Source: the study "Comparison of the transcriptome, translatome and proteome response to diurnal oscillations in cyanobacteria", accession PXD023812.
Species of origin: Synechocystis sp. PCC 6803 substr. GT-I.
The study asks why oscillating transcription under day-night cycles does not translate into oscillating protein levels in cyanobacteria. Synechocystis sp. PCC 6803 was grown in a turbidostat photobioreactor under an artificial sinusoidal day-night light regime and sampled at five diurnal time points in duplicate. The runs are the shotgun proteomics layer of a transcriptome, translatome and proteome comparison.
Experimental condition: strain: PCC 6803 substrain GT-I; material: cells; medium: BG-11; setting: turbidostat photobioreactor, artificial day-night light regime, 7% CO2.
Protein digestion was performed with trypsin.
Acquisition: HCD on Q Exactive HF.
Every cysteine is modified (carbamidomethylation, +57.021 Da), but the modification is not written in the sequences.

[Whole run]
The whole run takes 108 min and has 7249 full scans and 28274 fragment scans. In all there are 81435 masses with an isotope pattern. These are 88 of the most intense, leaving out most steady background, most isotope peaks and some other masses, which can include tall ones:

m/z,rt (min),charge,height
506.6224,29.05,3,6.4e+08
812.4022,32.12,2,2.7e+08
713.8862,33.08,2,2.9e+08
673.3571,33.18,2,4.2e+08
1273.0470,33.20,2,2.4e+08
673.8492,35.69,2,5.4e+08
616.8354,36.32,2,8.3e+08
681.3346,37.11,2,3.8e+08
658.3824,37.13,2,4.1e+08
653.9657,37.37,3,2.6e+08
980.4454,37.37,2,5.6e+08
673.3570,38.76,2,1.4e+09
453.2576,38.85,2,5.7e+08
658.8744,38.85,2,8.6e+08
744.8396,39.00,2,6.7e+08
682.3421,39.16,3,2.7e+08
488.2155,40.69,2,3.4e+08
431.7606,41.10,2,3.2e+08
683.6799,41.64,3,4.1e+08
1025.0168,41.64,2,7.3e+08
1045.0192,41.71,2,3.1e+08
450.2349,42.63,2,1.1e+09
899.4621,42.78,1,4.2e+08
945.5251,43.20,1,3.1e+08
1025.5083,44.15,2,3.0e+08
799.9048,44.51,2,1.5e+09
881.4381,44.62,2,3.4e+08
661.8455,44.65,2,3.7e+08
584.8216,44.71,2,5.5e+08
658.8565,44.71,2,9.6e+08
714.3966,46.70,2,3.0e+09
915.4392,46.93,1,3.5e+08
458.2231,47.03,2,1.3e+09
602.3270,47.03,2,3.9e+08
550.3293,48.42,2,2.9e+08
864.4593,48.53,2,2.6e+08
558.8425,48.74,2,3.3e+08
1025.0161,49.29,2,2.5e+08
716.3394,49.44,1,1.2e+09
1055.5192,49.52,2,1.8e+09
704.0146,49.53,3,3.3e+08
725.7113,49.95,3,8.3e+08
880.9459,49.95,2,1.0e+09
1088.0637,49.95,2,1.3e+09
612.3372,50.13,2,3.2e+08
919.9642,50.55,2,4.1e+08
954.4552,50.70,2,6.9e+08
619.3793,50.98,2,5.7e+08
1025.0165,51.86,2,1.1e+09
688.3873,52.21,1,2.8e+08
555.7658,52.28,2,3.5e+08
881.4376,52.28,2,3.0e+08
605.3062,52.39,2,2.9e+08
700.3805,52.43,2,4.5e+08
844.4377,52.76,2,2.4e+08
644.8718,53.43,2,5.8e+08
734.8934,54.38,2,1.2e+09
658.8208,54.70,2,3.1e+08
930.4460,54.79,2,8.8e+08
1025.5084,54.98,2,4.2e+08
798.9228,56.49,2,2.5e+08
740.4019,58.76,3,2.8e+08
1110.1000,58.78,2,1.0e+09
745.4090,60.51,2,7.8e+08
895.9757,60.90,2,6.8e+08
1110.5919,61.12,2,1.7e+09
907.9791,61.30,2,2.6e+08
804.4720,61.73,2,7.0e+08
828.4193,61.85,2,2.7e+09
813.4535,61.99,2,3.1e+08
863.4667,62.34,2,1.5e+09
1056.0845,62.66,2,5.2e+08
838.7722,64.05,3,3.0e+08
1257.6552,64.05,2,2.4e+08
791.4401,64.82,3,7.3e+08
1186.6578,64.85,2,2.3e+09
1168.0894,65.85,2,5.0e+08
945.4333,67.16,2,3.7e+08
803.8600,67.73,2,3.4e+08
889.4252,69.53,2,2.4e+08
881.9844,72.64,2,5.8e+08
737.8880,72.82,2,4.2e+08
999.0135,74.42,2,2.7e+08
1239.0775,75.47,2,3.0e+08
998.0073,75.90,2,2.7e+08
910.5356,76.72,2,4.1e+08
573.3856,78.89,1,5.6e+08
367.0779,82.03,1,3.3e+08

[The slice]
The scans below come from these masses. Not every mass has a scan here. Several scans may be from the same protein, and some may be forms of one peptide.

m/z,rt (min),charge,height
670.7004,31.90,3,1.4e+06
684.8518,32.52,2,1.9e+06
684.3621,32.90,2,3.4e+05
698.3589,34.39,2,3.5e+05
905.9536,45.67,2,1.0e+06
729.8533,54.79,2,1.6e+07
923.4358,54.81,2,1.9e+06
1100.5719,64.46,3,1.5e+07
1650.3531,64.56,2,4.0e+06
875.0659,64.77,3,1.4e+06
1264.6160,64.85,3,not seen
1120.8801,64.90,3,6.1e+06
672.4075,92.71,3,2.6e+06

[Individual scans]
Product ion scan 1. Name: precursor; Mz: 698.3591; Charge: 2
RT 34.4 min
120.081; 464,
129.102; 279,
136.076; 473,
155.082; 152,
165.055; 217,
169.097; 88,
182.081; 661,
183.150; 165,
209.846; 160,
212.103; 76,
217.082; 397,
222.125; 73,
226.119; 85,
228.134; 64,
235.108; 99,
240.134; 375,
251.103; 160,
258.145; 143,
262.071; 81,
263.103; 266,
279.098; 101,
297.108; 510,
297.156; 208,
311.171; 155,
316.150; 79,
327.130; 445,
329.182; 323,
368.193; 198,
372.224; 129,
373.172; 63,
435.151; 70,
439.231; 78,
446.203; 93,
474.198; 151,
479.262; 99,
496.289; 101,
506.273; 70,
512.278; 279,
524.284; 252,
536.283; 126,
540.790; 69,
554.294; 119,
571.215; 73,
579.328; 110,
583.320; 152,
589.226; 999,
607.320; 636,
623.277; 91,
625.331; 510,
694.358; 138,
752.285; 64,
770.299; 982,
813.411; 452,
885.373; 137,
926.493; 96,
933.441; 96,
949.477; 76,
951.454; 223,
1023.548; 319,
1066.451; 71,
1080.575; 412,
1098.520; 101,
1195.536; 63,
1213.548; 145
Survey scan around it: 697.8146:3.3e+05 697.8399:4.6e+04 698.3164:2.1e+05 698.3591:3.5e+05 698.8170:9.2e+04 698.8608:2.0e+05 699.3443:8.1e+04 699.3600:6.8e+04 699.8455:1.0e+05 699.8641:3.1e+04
Peak annotations: 129.102 y1-H2O | 217.082 b2 | 258.145 y2-NH3 | 316.150 b3 | 372.224 y3 | 373.172 b4 | 512.278 y9++ | 540.790 y10++ | 694.358 y6-H2O | 926.493 y8 | 1023.548 y9 | 1080.575 y10
Suggested sequence: TDVGPITT(+27.99)PNPQK (tentative); TDVGPIT(+27.99)TPNPQK (tentative)
These differ only in where the modification sits.
Source protein: Slr0483 protein (slr0483, Q55176)

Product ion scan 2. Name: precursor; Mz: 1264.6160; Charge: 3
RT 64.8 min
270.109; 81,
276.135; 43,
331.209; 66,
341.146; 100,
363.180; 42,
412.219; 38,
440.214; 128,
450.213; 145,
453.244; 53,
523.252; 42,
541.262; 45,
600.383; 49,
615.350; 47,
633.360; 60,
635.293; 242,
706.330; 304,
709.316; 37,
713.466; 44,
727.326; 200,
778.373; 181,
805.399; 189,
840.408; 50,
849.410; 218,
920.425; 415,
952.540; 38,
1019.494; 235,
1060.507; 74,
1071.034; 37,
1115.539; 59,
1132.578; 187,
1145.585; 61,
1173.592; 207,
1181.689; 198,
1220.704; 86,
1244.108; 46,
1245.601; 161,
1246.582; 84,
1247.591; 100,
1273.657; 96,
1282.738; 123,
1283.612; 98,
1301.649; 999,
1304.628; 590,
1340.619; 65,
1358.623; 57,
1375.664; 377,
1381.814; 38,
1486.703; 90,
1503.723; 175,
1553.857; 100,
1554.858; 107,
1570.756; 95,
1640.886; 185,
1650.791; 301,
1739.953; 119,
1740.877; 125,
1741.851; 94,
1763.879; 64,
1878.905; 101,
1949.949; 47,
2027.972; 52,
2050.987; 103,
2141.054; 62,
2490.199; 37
Peak annotations: 270.109 internal PGD | 276.135 internal FQ | 341.146 internal PGDA | 363.180 y3 | 440.214 internal PGDAV | 450.213 y4 | 453.244 internal PNLQ | 541.262 internal PGDAVT | 635.293 y6 | 706.330 y7 | 778.373 b6 | 805.399 y8 | 849.410 b7 | 920.425 y9 | 1019.494 y10 | 1060.507 b9 | 1071.034 b20++ | 1132.578 y11 | 1173.592 b10 | 1244.108 b23++ | 1245.601 y25++ | 1273.657 a11 | 1301.649 b11 | 1304.628 y13 | 1375.664 y14 | 1486.703 y15-NH3 | 1503.723 y15 | 1570.756 b14 | 1650.791 y16 | 1763.879 y17 | 1878.905 y18 | 1949.949 y19 | 2027.972 b19 | 2050.987 y20 | 2141.054 b20 | 2490.199 y25
Suggested sequence: EYRLTDAPNLQPGDAVTADIFQAGDLVDVAGQSMGR at M+1 (confident)
Source protein: Large ribosomal subunit protein uL3 (rplC, P73320)

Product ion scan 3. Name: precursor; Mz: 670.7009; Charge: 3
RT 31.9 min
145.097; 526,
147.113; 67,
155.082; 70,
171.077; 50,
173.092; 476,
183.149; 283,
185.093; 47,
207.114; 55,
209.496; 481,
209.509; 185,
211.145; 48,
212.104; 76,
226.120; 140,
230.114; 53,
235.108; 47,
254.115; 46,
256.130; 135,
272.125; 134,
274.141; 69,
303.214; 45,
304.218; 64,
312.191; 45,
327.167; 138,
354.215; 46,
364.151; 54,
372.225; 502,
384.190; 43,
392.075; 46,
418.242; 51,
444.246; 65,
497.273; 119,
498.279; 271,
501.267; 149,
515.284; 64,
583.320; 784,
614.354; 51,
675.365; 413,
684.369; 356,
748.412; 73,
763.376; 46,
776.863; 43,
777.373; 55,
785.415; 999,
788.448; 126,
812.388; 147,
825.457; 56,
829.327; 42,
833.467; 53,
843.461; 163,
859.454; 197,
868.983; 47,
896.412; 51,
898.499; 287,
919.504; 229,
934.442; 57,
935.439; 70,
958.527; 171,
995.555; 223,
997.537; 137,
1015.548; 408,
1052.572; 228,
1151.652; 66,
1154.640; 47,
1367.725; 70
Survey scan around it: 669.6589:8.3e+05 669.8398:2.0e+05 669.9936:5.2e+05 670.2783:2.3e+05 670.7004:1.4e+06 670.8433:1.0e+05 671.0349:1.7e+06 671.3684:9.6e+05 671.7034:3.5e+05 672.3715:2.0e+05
Peak annotations: 145.097 a2 | 147.113 y1 | 155.082 b2-H2O | 173.092 b2 | 183.149 internal PI-CO | 211.145 internal PI | 212.104 internal PN | 226.120 internal PQ | 230.114 internal TAG | 256.130 b3-H2O | 272.125 internal DVG | 274.141 b3 | 312.191 internal PIT | 327.167 b4-H2O | 354.215 y3-H2O | 372.225 y3 | 384.190 b5-H2O | 444.246 internal KTDV | 497.273 b6-H2O | 498.279 y9++ | 515.284 b6 | 583.320 y5 | 675.365 y13-H2O++ | 684.369 y6 | 748.412 y14++ | 785.415 y7 | 833.467 y16++ | 859.454 b9 | 868.983 y17++ | 898.499 y8 | 919.504 y18++ | 958.527 b10 | 995.555 y9 | 997.537 b11-H2O | 1015.548 b11 | 1052.572 y10 | 1151.652 y11 | 1367.725 y13
Suggested sequence: TATAGIKTDVGPITTPNPQK (confident)
Source protein: Slr0483 protein (slr0483, Q55176)

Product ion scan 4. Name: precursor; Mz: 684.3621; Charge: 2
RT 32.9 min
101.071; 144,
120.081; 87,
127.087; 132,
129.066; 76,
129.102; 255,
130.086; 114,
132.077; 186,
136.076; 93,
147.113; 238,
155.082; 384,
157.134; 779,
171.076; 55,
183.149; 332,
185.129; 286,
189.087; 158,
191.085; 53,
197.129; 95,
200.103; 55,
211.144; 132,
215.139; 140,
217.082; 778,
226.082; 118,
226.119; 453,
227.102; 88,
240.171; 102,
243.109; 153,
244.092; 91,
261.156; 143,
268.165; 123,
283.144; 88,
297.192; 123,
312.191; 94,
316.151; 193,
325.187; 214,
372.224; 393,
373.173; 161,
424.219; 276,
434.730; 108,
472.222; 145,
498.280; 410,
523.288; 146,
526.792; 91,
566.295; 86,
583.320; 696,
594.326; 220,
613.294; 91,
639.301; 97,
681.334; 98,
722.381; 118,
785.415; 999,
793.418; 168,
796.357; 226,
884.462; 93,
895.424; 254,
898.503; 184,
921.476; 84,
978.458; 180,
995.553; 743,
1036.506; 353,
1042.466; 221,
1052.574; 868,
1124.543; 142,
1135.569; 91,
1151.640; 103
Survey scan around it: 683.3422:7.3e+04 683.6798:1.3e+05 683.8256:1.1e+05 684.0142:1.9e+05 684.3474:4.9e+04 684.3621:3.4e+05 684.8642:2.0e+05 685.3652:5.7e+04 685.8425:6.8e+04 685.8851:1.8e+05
Compared with scan 3, this peptide measures about 642.37 Da lighter. Recurring here: that scan's y1, y3, y8, y9, y9++, y10 and y11. Moved by the same mass: scan 3's b9 to 217.082 (b2 here), b10 to 316.151 (b3 here), b11 to 373.173 (b4 here).
Peak annotations: 101.071 immonium Q | 127.087 internal GP-CO | 129.102 y1-H2O | 130.086 y1-NH3 | 147.113 y1 | 155.082 internal GP | 183.149 internal PI-CO | 189.087 a2 | 197.129 internal IT-H2O | 211.144 internal PI | 215.139 internal IT | 217.082 b2 | 226.119 internal PQ | 268.165 internal GPI | 312.191 internal PIT | 316.151 b3 | 372.224 y3 | 373.173 b4 | 498.280 y9++ | 526.792 y10++ | 566.295 y5-NH3 | 898.503 y8 | 995.553 y9 | 1052.574 y10 | 1151.640 y11
Suggested sequence: TDVGPITTPNPQK (confident)
Source protein: Slr0483 protein (slr0483, Q55176)

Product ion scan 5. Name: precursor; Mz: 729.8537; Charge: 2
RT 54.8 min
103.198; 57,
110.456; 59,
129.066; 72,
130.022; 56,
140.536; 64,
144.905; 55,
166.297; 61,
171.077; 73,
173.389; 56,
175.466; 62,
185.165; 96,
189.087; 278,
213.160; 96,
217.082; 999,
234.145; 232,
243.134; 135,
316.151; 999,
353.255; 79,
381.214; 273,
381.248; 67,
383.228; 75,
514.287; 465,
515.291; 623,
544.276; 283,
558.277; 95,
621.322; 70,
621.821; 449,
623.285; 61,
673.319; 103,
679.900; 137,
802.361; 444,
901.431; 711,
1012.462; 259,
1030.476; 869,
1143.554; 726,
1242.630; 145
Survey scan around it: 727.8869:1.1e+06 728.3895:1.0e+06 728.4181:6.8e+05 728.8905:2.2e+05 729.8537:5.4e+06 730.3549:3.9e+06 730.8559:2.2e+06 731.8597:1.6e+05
Peak annotations: 185.165 internal VL-CO | 189.087 a2 | 213.160 internal VL | 217.082 b2 | 234.145 y2 | 243.134 internal LE | 316.151 b3 | 381.214 y3 | 544.276 y4 | 558.277 b5 | 621.821 y10++ | 673.319 y5 | 802.361 y6 | 901.431 y7 | 1012.462 y8-H2O | 1030.476 y8 | 1143.554 y9 | 1242.630 y10
Suggested sequence: TDVLEVEEYFSK (confident)
Source protein: Adenylosuccinate lyase (purB, P74384)

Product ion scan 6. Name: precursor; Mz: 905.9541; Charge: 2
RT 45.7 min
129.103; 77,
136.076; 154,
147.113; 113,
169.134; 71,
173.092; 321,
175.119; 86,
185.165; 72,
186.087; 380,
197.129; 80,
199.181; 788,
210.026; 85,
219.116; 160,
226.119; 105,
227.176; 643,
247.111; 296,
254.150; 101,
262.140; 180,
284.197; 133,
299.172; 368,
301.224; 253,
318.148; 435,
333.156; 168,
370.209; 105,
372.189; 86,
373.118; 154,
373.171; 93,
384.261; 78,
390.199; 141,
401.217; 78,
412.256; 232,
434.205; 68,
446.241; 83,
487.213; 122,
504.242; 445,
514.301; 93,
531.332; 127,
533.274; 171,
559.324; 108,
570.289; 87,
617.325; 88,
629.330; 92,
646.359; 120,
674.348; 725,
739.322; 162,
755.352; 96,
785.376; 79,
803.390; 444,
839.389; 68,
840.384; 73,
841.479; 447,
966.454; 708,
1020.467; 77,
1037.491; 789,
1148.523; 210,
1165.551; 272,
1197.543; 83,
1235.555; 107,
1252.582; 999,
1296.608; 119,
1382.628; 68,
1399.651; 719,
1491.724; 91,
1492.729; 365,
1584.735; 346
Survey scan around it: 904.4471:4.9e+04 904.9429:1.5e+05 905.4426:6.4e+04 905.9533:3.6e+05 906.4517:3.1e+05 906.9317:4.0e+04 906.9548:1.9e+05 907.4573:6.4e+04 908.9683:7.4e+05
Peak annotations: 129.103 y1-H2O | 136.076 immonium Y | 147.113 y1 | 186.087 internal GQ | 199.181 a2 | 227.176 b2 | 262.140 y2 | 284.197 b3 | 299.172 internal LGQ | 333.156 internal GQF | 372.189 y3-H2O | 373.171 y3-NH3 | 384.261 a4 | 390.199 y3 | 412.256 b4 | 434.205 internal FSQA | 446.241 internal LGQF | 487.213 y4-NH3 | 504.242 y4 | 531.332 a5 | 559.324 b5 | 617.325 y5 | 629.330 b6-NH3 | 646.359 b6 | 674.348 y6 | 755.352 y13-H2O++ | 785.376 y7-H2O | 803.390 y7 | 966.454 y8 | 1020.467 y9-NH3 | 1037.491 y9 | 1148.523 y10-NH3 | 1165.551 y10 | 1235.555 y11-NH3 | 1252.582 y11 | 1382.628 y12-NH3 | 1399.651 y12 | 1584.735 y14
Suggested sequence: LLGQFSQAYEGLNQDK (confident)
Source protein: Slr1503 protein (slr1503, P73939)

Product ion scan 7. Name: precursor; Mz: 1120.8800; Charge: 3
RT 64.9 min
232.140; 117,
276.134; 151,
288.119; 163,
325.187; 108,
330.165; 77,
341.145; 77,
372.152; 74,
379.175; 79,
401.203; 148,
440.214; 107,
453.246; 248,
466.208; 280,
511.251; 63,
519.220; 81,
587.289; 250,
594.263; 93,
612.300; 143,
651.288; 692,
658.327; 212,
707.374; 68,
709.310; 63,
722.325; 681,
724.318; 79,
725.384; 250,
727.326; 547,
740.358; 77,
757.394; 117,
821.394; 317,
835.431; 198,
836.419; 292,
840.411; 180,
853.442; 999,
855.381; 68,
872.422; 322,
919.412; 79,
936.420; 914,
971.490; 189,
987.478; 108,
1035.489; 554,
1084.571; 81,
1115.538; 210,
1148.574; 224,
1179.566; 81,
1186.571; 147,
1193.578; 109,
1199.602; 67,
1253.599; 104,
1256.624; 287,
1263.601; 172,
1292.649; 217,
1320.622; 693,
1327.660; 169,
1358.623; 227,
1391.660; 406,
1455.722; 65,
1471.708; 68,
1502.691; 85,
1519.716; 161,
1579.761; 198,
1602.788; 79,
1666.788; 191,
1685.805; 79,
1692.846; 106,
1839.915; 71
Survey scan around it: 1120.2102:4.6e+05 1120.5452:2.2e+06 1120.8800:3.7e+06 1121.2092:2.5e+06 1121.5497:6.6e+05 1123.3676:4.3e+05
Peak annotations: 232.140 y2 | 276.134 internal FQ | 288.119 internal TDA | 325.187 internal PNL | 330.165 b3 | 341.145 internal PGDA | 372.152 internal QAGD | 379.175 y3 | 401.203 b4 | 440.214 internal PGDAV | 453.246 internal PNLQ | 466.208 y4 | 587.289 y6-CH4SO | 594.263 y5 | 612.300 b6 | 651.288 y6 | 658.327 y7-CH4SO | 707.374 b7-H2O | 722.325 y7 | 725.384 b7 | 757.394 y8-CH4SO | 821.394 y8 | 835.431 b8-H2O | 836.419 b8-NH3 | 853.442 b8 | 872.422 y9-CH4SO | 936.420 y9 | 971.490 y10-CH4SO | 1035.489 y10 | 1084.571 y11-CH4SO | 1148.574 y11 | 1193.578 b12 | 1199.602 y12-CH4SO | 1253.599 y25++ | 1256.624 y13-CH4SO | 1263.601 y12 | 1292.649 b13 | 1320.622 y13 | 1327.660 y14-CH4SO | 1391.660 y14 | 1455.722 y15-CH4SO | 1502.691 y15-NH3 | 1519.716 y15 | 1579.761 b16 | 1602.788 y16-CH4SO | 1666.788 y16 | 1692.846 b17 | 1839.915 b18
Suggested sequence: LTDAPNLQPGDAVTADIFQAGDLVDVAGQSM(+15.99)GR at M+2 (confident)
Source protein: Large ribosomal subunit protein uL3 (rplC, P73320)

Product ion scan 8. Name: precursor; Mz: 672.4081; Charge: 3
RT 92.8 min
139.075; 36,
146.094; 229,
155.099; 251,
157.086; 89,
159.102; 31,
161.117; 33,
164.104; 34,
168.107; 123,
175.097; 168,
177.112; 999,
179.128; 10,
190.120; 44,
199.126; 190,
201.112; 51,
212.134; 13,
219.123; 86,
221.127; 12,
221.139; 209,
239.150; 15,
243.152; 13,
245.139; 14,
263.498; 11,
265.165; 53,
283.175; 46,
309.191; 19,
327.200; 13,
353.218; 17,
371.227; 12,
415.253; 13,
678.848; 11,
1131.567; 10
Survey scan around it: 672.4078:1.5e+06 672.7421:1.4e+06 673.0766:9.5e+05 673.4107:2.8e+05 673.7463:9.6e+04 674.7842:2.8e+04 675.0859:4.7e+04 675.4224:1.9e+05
Peak annotations: none
Suggested sequence: no peptide assigned

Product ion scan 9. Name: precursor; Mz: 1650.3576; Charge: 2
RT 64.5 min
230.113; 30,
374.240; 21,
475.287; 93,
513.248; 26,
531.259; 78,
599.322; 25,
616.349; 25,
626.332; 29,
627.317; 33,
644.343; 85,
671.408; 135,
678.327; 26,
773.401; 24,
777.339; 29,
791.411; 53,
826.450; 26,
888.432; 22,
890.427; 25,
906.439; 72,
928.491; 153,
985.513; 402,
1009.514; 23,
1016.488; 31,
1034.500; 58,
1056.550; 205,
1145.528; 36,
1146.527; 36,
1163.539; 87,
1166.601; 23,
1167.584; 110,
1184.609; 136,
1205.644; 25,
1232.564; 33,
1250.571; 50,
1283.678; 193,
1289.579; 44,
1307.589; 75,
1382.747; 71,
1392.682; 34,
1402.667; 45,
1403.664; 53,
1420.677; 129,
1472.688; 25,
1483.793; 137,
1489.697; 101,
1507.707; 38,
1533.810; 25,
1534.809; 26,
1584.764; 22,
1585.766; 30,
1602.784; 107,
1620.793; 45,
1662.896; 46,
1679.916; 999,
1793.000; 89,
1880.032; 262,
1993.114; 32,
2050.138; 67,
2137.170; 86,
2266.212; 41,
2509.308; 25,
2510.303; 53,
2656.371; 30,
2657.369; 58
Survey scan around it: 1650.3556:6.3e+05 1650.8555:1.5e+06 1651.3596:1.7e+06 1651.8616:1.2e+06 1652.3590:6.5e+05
Peak annotations: 230.113 internal TQ | 374.240 y3 | 475.287 y4 | 513.248 b5-H2O | 531.259 b5 | 616.349 a6 | 626.332 b6-H2O | 627.317 b6-NH3 | 644.343 b6 | 671.408 y6 | 773.401 b7-H2O | 791.411 b7 | 888.432 b8-H2O | 906.439 b8 | 928.491 y8 | 985.513 y9 | 1016.488 b9-H2O | 1034.500 b9 | 1056.550 y10 | 1145.528 b10-H2O | 1146.527 b10-H2O 13C | 1163.539 b10 | 1166.601 y11-H2O | 1167.584 y11-NH3 | 1184.609 y11 | 1232.564 b11-H2O | 1250.571 b11 | 1283.678 y12 | 1289.579 b12-H2O | 1307.589 b12 | 1382.747 y13 | 1392.682 a13 | 1402.667 b13-H2O | 1403.664 b13-H2O 13C | 1420.677 b13 | 1483.793 y14 | 1489.697 b14-H2O | 1507.707 b14 | 1602.784 b15-H2O | 1620.793 b15 | 1662.896 y16-NH3 | 1679.916 y16 | 1793.000 y17 | 1880.032 y18 | 1993.114 y19 | 2050.138 y20 | 2137.170 y21 | 2266.212 y22 | 2509.308 y24 | 2510.303 y24 13C | 2656.371 y25 | 2657.369 y25 13C
Suggested sequence: LGMTQIFDQESGISIPVTVVQAGPCPVTQVK (confident)
Source protein: Large ribosomal subunit protein uL3 (rplC, P73320)

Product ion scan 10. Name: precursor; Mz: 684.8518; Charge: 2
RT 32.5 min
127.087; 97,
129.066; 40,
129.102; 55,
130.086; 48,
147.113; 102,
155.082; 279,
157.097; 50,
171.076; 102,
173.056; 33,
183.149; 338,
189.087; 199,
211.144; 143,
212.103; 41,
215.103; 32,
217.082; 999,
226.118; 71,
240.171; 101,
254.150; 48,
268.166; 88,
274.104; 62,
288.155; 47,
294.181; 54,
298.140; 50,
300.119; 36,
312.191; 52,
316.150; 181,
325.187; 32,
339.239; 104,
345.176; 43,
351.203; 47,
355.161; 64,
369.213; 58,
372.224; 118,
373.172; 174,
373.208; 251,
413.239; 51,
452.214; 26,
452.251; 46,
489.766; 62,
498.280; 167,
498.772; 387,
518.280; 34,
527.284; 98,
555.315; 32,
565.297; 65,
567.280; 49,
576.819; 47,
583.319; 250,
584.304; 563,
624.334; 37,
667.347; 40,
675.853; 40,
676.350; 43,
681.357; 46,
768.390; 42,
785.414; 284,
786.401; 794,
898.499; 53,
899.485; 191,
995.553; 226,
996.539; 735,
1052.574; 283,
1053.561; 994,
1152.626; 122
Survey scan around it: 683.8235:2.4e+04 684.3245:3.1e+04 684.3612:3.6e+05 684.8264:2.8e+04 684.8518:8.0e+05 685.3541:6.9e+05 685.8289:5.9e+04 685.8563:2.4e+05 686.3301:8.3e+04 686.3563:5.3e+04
Relative to scan 4, this peptide measures about 0.98 Da heavier. Recurring here: that scan's b2, b3, b4 and y1. Shifted by that mass, divided by the ion's charge: that scan's y3 to 373.208, y8 to 899.485, y9 to 996.539, y9++ to 498.772, y10 to 1053.561.
Peak annotations: 127.087 internal GP-CO | 129.102 y1-H2O | 130.086 y1-NH3 | 147.113 y1 | 155.082 internal GP | 157.097 internal VG | 183.149 internal PI-CO | 189.087 a2 | 211.144 internal PI | 212.103 internal PN | 215.103 internal DV | 217.082 b2 | 254.150 internal VGP | 268.166 internal GPI | 288.155 a3 | 294.181 internal PIT-H2O | 298.140 b3-H2O | 312.191 internal PIT | 316.150 b3 | 345.176 a4 | 355.161 b4-H2O | 369.213 internal GPIT | 373.172 b4 | 373.208 y3 | 413.239 internal PITT | 452.214 b5-H2O | 489.766 y9-H2O++ | 498.772 y9++ | 518.280 y10-H2O++ | 527.284 y10++ | 565.297 b6-H2O | 567.280 y5-NH3 | 576.819 y11++ | 584.304 y5 | 624.334 internal PITTPN | 667.347 y6-H2O | 675.853 parent-H2O++ | 676.350 parent-H2O++ 13C | 768.390 y7-H2O | 785.414 b8 | 786.401 y7 | 899.485 y8 | 996.539 y9 | 1053.561 y10 | 1152.626 y11
Suggested sequence: TDVGPITTPNPQ(+0.98)K (fairly confident); TDVGPITTPN(+0.98)PQK (doubtful)
These differ only in where the modification sits.
Source protein: Slr0483 protein (slr0483, Q55176)

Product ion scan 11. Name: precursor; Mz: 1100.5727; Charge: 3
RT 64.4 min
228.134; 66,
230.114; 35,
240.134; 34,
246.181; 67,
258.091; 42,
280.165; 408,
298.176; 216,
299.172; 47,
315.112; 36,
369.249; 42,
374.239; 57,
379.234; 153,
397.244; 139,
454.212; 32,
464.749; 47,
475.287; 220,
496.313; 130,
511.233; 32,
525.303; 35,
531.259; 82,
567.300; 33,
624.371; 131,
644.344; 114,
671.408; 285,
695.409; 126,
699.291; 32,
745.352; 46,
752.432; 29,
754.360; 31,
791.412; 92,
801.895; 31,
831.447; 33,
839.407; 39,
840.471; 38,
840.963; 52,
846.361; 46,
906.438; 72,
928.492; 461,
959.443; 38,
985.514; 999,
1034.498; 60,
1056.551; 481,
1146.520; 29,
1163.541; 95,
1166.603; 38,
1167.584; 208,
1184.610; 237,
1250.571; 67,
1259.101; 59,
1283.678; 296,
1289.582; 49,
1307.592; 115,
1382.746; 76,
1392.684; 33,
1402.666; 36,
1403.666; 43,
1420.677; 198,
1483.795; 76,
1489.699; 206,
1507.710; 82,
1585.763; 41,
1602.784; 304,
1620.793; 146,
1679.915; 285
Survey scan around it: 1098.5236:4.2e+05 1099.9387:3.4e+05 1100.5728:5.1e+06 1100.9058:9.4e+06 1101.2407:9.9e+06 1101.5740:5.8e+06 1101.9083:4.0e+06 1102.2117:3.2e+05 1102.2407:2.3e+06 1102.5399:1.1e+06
The same neutral mass as scan 9, at another charge and at about the same time. Shared peaks include scan 9's y8, y9, y10, y11, y12, y13, y14 and y16.
Peak annotations: 228.134 internal VQ | 230.114 internal TQ | 246.181 y2 | 258.091 internal PC | 280.165 internal SIP-H2O | 298.176 internal SIP | 299.172 internal VQA | 315.112 internal GPC | 374.239 y3 | 397.244 internal SIPV | 454.212 internal PCPV | 464.749 y8++ | 475.287 y4 | 496.313 internal PVTVV | 525.303 internal PVTQV | 531.259 b5 | 624.371 internal PVTVVQ | 644.344 b6 | 671.408 y6 | 791.412 b7 | 831.447 y7 | 906.438 b8 | 928.492 y8 | 985.514 y9 | 1034.498 b9 | 1056.551 y10 | 1146.520 b10-NH3 | 1163.541 b10 | 1166.603 y11-H2O | 1167.584 y11-NH3 | 1184.610 y11 | 1250.571 b11 | 1283.678 y12 | 1289.582 b12-H2O | 1307.592 b12 | 1382.746 y13 | 1392.684 a13 | 1402.666 b13-H2O | 1403.666 b13-H2O 13C | 1420.677 b13 | 1483.795 y14 | 1489.699 b14-H2O | 1507.710 b14 | 1602.784 b15-H2O | 1620.793 b15 | 1679.915 y16
Suggested sequence: LGMTQIFDQESGISIPVTVVQAGPCPVTQVK (confident)
Source protein: Large ribosomal subunit protein uL3 (rplC, P73320)

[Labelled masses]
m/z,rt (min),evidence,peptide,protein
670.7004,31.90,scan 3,TATAGIKTDVGPITTPNPQK,Slr0483 protein (Q55176)
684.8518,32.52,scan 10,TDVGPITTPNPQ(+0.98)K (site uncertain),Slr0483 protein (Q55176)
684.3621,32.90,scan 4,TDVGPITTPNPQK,Slr0483 protein (Q55176)
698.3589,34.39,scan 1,TDVGPITT(+27.99)PNPQK (site uncertain),Slr0483 protein (Q55176)
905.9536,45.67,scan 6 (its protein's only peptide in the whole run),LLGQFSQAYEGLNQDK,Slr1503 protein (P73939) (rests on one peptide)
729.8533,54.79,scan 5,TDVLEVEEYFSK,purB
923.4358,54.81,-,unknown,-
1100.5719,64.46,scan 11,LGMTQIFDQESGISIPVTVVQAGPCPVTQVK,rplC
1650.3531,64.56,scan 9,LGMTQIFDQESGISIPVTVVQAGPCPVTQVK,rplC
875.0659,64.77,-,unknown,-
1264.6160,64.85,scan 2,EYRLTDAPNLQPGDAVTADIFQAGDLVDVAGQSMGR at M+1,rplC
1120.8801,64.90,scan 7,LTDAPNLQPGDAVTADIFQAGDLVDVAGQSM(+15.99)GR at M+2,rplC
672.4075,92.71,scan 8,unknown,-

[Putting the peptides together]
- Scans 1, 3, 4 and 10: 2 peptides of Slr0483 protein (slr0483, Q55176). These scans cover residues 21-40 of its 149 residues.
- Scans 2, 7, 9 and 11: 3 peptides of Large ribosomal subunit protein uL3 (rplC, P73320). These scans cover residues 10-40 and 83-118 of its 213 residues.